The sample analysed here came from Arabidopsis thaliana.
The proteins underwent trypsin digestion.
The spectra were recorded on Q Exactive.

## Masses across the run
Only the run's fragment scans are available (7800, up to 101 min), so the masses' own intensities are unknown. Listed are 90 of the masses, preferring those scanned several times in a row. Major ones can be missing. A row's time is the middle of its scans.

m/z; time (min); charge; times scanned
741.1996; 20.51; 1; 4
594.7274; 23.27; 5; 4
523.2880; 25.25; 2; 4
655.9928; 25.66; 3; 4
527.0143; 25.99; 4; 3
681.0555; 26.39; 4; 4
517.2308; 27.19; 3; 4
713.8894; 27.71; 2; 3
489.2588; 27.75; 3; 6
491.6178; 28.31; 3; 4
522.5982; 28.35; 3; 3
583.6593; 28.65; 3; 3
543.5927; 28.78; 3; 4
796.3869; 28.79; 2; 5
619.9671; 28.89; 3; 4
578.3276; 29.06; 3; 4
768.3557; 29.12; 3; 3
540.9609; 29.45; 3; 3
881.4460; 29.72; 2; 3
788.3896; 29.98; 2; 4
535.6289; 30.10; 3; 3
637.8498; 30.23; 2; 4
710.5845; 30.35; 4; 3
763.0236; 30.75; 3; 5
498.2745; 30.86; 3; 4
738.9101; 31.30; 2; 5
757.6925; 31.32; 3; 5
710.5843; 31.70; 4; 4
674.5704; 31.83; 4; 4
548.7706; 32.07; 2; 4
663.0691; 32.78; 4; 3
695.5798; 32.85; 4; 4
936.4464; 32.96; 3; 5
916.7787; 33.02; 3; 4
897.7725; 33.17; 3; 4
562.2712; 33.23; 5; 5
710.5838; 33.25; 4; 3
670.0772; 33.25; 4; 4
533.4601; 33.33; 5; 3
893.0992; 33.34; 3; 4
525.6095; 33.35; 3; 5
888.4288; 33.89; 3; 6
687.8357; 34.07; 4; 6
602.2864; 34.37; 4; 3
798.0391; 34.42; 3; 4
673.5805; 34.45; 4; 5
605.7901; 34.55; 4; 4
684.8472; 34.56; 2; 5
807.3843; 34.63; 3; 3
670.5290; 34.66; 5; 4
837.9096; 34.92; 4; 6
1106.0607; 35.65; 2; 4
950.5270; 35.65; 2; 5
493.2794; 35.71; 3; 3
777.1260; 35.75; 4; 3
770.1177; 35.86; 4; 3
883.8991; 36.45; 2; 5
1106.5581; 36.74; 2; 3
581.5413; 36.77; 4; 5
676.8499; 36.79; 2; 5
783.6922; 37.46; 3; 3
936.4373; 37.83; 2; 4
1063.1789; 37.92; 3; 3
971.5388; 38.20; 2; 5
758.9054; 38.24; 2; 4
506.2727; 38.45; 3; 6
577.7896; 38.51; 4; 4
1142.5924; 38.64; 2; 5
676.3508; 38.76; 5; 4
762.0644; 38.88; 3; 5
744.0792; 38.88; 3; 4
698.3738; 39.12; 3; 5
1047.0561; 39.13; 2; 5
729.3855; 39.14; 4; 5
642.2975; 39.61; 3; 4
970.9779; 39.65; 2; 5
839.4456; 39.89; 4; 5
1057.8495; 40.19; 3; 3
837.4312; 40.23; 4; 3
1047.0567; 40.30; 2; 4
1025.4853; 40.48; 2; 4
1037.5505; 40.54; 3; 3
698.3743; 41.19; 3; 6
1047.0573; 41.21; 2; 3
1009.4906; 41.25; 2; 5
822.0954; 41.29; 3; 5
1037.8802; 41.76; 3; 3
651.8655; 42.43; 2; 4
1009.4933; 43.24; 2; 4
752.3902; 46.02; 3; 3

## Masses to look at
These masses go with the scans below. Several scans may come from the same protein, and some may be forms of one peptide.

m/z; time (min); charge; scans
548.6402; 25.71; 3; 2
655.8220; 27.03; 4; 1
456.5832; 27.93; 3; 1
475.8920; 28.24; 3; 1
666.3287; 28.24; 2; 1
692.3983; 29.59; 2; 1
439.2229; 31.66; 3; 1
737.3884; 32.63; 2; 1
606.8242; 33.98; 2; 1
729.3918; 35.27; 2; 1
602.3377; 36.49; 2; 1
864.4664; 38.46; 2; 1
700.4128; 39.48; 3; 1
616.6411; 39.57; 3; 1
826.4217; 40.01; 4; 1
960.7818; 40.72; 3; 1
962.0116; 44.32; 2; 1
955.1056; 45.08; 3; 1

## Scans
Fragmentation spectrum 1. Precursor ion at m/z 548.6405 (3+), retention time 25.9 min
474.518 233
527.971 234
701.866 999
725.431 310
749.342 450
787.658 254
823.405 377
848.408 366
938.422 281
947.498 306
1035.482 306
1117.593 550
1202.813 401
Matched peaks:
701.866 → y13(2+)
1117.593 → y10
749.342 → y6
848.408 → y7
947.498 → y8
Candidates, best first:
1. IKDVAAVVVKDDSER (90%)
Source protein: Bifunctional aspartokinase/homoserine dehydrogenase 1, chloroplastic (AKHSDH1, Q9SA18)

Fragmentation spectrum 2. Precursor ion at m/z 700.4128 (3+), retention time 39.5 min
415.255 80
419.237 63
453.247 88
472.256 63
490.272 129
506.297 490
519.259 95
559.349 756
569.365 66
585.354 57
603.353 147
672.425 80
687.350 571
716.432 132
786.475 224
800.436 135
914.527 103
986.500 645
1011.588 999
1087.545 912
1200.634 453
Matched peaks:
1011.588 → y9
559.349 → y5
506.297 → y9(2+)
786.475 → y7
716.432 → b7
914.527 → y8
453.247 → internal-PQNI
672.425 → y6
569.365 → b6
Candidates, best first:
1. IIIATGFIASTPQNIPTTLK (90%)
Source protein: Bifunctional aspartokinase/homoserine dehydrogenase 1, chloroplastic (AKHSDH1, Q9SA18) (or a close relative)

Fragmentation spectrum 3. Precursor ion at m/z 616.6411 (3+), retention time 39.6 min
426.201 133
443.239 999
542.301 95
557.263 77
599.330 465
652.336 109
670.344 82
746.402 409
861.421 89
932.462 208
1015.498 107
Matched peaks:
443.239 → y4
599.330 → y6
746.402 → y7
932.462 → y9
652.336 → b6-H2O
1015.498 → y10-CH4SO
542.301 → y5
861.421 → y8
670.344 → b6
557.263 → b5
Candidates, best first:
1. EAIDQIVM(ox)ADFGVPGNR (99%)
Source protein: Starch synthase 1, chloroplastic/amyloplastic (SS1, Q9FNF2)

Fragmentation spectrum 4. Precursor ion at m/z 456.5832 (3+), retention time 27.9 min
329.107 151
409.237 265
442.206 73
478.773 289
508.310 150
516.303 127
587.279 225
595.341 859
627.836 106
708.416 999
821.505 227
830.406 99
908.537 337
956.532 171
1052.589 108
Matched peaks:
708.416 → y6
595.341 → y5
908.537 → y8
409.237 → y3
821.505 → y7
508.310 → y4
1052.589 → y10
627.836 → y12(2+)
Candidates, best first:
1. LSDGSSIISVHPR (99%)
Source protein: Carotenoid 9,10(9',10')-cleavage dioxygenase 1 (CCD1, O65572)

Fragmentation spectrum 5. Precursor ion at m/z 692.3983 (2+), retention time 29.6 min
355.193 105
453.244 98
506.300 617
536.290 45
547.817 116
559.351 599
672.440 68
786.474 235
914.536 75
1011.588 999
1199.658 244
Relative to scan 2, this peptide measures about 715.43 Da lighter. Shared peaks include that scan's y5, y6, y7, y8, y9 and y9(2+).
Matched peaks:
1011.588 → y9
506.300 → y9(2+)
559.351 → y5
1199.658 → y11
786.474 → y7
547.817 → y10-H2O(2+)
355.193 → b4-H2O
914.536 → y8
672.440 → y6
Candidates, best first:
1. IASTPQNIPTTLK (99%)
Source protein: Bifunctional aspartokinase/homoserine dehydrogenase 1, chloroplastic (AKHSDH1, Q9SA18) (or a close relative)

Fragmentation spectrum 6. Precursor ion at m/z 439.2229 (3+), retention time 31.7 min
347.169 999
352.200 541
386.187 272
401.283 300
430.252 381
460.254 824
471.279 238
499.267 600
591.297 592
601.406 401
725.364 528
Matched peaks:
347.169 → y3
460.254 → y4
499.267 → b4
591.297 → y5
352.200 → b3
725.364 → b6
386.187 → internal-THF
Candidates, best first:
1. LTHFPEMLDGR (99%)
Source protein: MGS-like domain-containing protein (At2g35040, A0A5S9X4B6)

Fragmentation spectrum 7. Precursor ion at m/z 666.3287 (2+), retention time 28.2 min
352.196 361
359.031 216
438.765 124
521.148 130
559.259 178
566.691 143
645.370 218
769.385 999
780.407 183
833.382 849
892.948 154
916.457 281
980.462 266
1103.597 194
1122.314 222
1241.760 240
Matched peaks:
769.385 → y7-CH4SO
833.382 → y7
352.196 → b3
916.457 → y8-CH4SO
980.462 → y8
559.259 → y9(2+)
Candidates, best first:
1. LTHFPEM(ox)LDGR (90%)
Source protein: MGS-like domain-containing protein (At2g35040, A0A5S9X4B6)

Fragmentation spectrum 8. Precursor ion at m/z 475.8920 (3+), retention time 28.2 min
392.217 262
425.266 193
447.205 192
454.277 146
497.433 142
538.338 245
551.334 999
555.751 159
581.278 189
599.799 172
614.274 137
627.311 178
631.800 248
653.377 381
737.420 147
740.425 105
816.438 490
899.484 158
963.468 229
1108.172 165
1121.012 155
Matched peaks:
816.438 → y6
653.377 → y5
538.338 → y4
963.468 → y7
425.266 → y3
555.751 → y8(2+)
Candidates, best first:
1. VTDM(ox)M(ox)YDLIHR (99%)
Source protein: Bifunctional aspartokinase/homoserine dehydrogenase 1, chloroplastic (AKHSDH1, Q9SA18)

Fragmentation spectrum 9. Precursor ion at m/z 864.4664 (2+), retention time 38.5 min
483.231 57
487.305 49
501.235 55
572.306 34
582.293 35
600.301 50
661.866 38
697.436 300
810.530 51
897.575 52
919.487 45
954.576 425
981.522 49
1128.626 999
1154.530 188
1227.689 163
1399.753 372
Matched peaks:
1128.626 → y11
954.576 → y10
1399.753 → y14
697.436 → y7
1227.689 → y12
483.231 → b6-H2O
501.235 → b6
810.530 → y8
600.301 → b7
487.305 → y5
582.293 → b7-H2O
572.306 → a7
Candidates, best first:
1. TGGLGDVC(pam)GSLPIALAGR (40%)
Source protein: Starch synthase 1, chloroplastic/amyloplastic (SS1, Q9FNF2), if the peptide is right

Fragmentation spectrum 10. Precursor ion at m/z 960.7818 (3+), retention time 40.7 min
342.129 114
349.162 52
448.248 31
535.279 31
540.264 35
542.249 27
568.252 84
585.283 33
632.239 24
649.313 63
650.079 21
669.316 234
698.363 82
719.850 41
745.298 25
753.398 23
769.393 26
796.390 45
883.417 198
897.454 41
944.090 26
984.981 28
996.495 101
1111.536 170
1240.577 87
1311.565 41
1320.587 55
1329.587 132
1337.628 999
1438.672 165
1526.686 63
Matched peaks:
1337.628 → y12
669.316 → y12(2+)
883.417 → y8
1111.536 → y10
1438.672 → y13
1329.587 → b13
342.129 → internal-PED
996.495 → y9
1240.577 → y11
568.252 → b6-NH3
698.363 → b7
649.313 → y6
1526.686 → b15-NH3
1320.587 → y12-NH3
796.390 → y7
1311.565 → b13-H2O
897.454 → b9
719.850 → y13(2+)
585.283 → b6
448.248 → y4
535.279 → y5
542.249 → internal-PEDIS
769.393 → b8
Candidates, best first:
1. QVGGGWLAQDSDDLTPEDISFNSVSDK (99%)
Source protein: MGS-like domain-containing protein (At2g35040, A0A5S9X4B6)

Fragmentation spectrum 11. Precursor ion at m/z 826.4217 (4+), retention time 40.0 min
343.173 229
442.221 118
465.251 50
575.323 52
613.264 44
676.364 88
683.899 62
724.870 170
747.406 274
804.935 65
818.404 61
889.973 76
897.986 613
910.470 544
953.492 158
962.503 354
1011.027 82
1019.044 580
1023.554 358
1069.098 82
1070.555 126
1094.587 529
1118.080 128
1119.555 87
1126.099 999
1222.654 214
Matched peaks: no assignments
Candidates, best first: not identified

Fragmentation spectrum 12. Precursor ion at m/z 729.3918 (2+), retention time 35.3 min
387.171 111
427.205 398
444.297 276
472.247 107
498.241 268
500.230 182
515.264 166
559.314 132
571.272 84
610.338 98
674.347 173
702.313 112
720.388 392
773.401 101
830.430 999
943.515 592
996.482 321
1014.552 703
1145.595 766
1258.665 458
Matched peaks:
830.430 → y8
1145.595 → y11
1014.552 → y10
943.515 → y9
1258.665 → y12
427.205 → b4-NH3
720.388 → parent-H2O(2+)
996.482 → b10-H2O
498.241 → b5-NH3
674.347 → y6
515.264 → b5
559.314 → y5
773.401 → y7
610.338 → b6-H2O
Candidates, best first:
1. QAIMAIGVDDIPSK (99%)
Source protein: D-3-phosphoglycerate dehydrogenase 1, chloroplastic (PGDH1, O49485)

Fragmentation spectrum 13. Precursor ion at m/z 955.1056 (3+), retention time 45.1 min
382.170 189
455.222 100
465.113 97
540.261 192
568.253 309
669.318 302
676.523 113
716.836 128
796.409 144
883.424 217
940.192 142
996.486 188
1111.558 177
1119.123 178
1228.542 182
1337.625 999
Relative to scan 10, this peptide measures about 17.03 Da lighter. Recurring here: scan 10's y8, y9, y12 and y12(2+). Moved by the same mass: that scan's b6 to 568.253.
Matched peaks:
1337.625 → y12
568.253 → b6
669.318 → y12(2+)
883.424 → y8
540.261 → a6
382.170 → b5
996.486 → y9
Candidates, best first:
1. (pyro)-QVGGGWLAQDSDDLTPEDISFNSVSDK (60%)
Source protein: MGS-like domain-containing protein (At2g35040, A0A5S9X4B6), if the peptide is right

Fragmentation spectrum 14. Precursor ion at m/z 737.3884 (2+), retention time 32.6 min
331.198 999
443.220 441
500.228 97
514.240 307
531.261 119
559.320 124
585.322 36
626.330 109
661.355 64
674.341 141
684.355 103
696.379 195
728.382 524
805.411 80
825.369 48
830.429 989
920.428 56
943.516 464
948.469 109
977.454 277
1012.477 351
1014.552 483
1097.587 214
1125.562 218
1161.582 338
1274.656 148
Compared with scan 12, this peptide measures about 15.99 Da heavier. The peaks in common include scan 12's y5, y6, y8, y9 and y10. Shifted by that mass: that scan's b5 to 531.261, y11 to 1161.582, y12 to 1274.656.
Matched peaks:
331.198 → y3
830.429 → y8
728.382 → parent-H2O(2+)
1014.552 → y10
943.516 → y9
1012.477 → b10-H2O
1161.582 → y11
514.240 → b5-NH3
1125.562 → b11-H2O
1097.587 → y11-CH4SO
1274.656 → y12
674.341 → y6
559.320 → y5
531.261 → b5
626.330 → b6-H2O
Candidates, best first:
1. QAIM(ox)AIGVDDIPSK (99%)
Source protein: D-3-phosphoglycerate dehydrogenase 1, chloroplastic (PGDH1, O49485)

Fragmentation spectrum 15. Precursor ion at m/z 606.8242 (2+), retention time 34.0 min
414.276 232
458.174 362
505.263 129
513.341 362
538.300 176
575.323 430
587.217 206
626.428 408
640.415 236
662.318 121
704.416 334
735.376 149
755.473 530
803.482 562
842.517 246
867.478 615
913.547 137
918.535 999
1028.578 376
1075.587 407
Matched peaks:
918.535 → y8
755.473 → y7
626.428 → y6
458.174 → b3
513.341 → y5
414.276 → y4
587.217 → b4
735.376 → b6-CH4SO
Candidates, best first:
1. M(ox)FYEIVVAPK (99%)
Source protein: MGS-like domain-containing protein (At2g35040, A0A5S9X4B6)

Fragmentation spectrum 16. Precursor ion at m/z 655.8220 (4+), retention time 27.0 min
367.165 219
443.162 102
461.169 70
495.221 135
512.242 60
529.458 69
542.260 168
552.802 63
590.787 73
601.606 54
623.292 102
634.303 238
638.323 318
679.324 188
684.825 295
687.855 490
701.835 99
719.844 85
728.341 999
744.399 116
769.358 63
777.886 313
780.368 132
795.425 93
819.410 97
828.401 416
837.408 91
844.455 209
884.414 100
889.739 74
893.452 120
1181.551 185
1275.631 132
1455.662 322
Matched peaks:
728.341 → y13(2+)
828.401 → y15(2+)
1455.662 → y13
777.886 → y14(2+)
684.825 → y12(2+)
634.303 → y11(2+)
367.165 → internal-PPGD
679.324 → y5
1181.551 → y22-NH3(2+)
542.260 → y4
495.221 → internal-PPGDQ
780.368 → y6
893.452 → y7
819.410 → b8-H2O
837.408 → b8
590.787 → y10(2+)
769.358 → y14-NH3(2+)
Candidates, best first:
1. QLTPPGDQQTVSTSTGEITHHEEK (90%)
Source protein: Starch synthase 1, chloroplastic/amyloplastic (SS1, Q9FNF2)

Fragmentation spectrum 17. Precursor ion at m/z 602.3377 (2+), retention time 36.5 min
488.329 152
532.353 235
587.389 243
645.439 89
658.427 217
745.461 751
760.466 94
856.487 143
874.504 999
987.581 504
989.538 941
Matched peaks:
874.504 → y8
745.461 → y7
987.581 → y9
587.389 → y5
658.427 → y6
856.487 → y8-H2O
Candidates, best first:
1. SEIESAVSLLR (99%)
Source protein: 2-hydroxyacyl-CoA lyase (HACL, Q9LF46)

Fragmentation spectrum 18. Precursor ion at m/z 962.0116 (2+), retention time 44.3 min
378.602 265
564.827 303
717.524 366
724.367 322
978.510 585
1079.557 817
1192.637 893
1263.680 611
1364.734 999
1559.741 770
Matched peaks:
1364.734 → y11
1192.637 → y9
1079.557 → y8
1263.680 → y10
978.510 → y7
Candidates, best first:
1. IPANYTALTPLW(diox)FLDR (35%)
Source protein: Acetate/butyrate--CoA ligase AAE7, peroxisomal (AAE7, Q8VZF1), if the peptide is right

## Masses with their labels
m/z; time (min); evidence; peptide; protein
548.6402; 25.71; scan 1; IKDVAAVVVKDDSER; AKHSDH1
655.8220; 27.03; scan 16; QLTPPGDQQTVSTSTGEITHHEEK; SS1
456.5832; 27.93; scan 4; LSDGSSIISVHPR; CCD1
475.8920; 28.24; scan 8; VTDM(ox)M(ox)YDLIHR; AKHSDH1
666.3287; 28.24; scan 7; LTHFPEM(ox)LDGR; MGS-like domain-containing protein (A0A5S9X4B6)
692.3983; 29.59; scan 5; IASTPQNIPTTLK; AKHSDH1 (or a close relative)
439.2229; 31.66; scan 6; LTHFPEMLDGR; MGS-like domain-containing protein (A0A5S9X4B6)
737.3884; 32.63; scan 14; QAIM(ox)AIGVDDIPSK; PGDH1
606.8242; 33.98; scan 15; M(ox)FYEIVVAPK; MGS-like domain-containing protein (A0A5S9X4B6)
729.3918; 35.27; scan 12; QAIMAIGVDDIPSK; PGDH1
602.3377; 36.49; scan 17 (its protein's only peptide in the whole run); SEIESAVSLLR; HACL (rests on one peptide)
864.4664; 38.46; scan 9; TGGLGDVC(pam)GSLPIALAGR (only a guess); SS1, if the peptide is right
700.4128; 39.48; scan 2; IIIATGFIASTPQNIPTTLK; AKHSDH1 (or a close relative)
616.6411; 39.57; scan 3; EAIDQIVM(ox)ADFGVPGNR; SS1
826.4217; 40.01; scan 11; no label; -
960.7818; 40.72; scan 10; QVGGGWLAQDSDDLTPEDISFNSVSDK; MGS-like domain-containing protein (A0A5S9X4B6)
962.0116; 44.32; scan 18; IPANYTALTPLW(diox)FLDR (only a guess); AAE7, if the peptide is right
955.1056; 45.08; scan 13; (pyro)-QVGGGWLAQDSDDLTPEDISFNSVSDK (uncertain); MGS-like domain-containing protein (A0A5S9X4B6), if the peptide is right

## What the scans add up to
- Scans 1, 2, 5 and 8: 4 peptides of Bifunctional aspartokinase/homoserine dehydrogenase 1, chloroplastic (AKHSDH1, Q9SA18). These scans cover residues 100-114, 125-135 and 266-285 of its 911 residues. 2 of the peptides could also come from a close relative.
- Scans 3 and 16: 2 peptides of Starch synthase 1, chloroplastic/amyloplastic (SS1, Q9FNF2). These scans cover residues 81-104 and 106-122 of its 652 residues. Scan 9 may belong here too.
- Scans 6, 7, 10 and 15: 3 peptides of MGS-like domain-containing protein (At2g35040, A0A5S9X4B6). These scans cover residues 121-131, 407-416 and 449-475 of its 596 residues. Scan 13 may belong here too.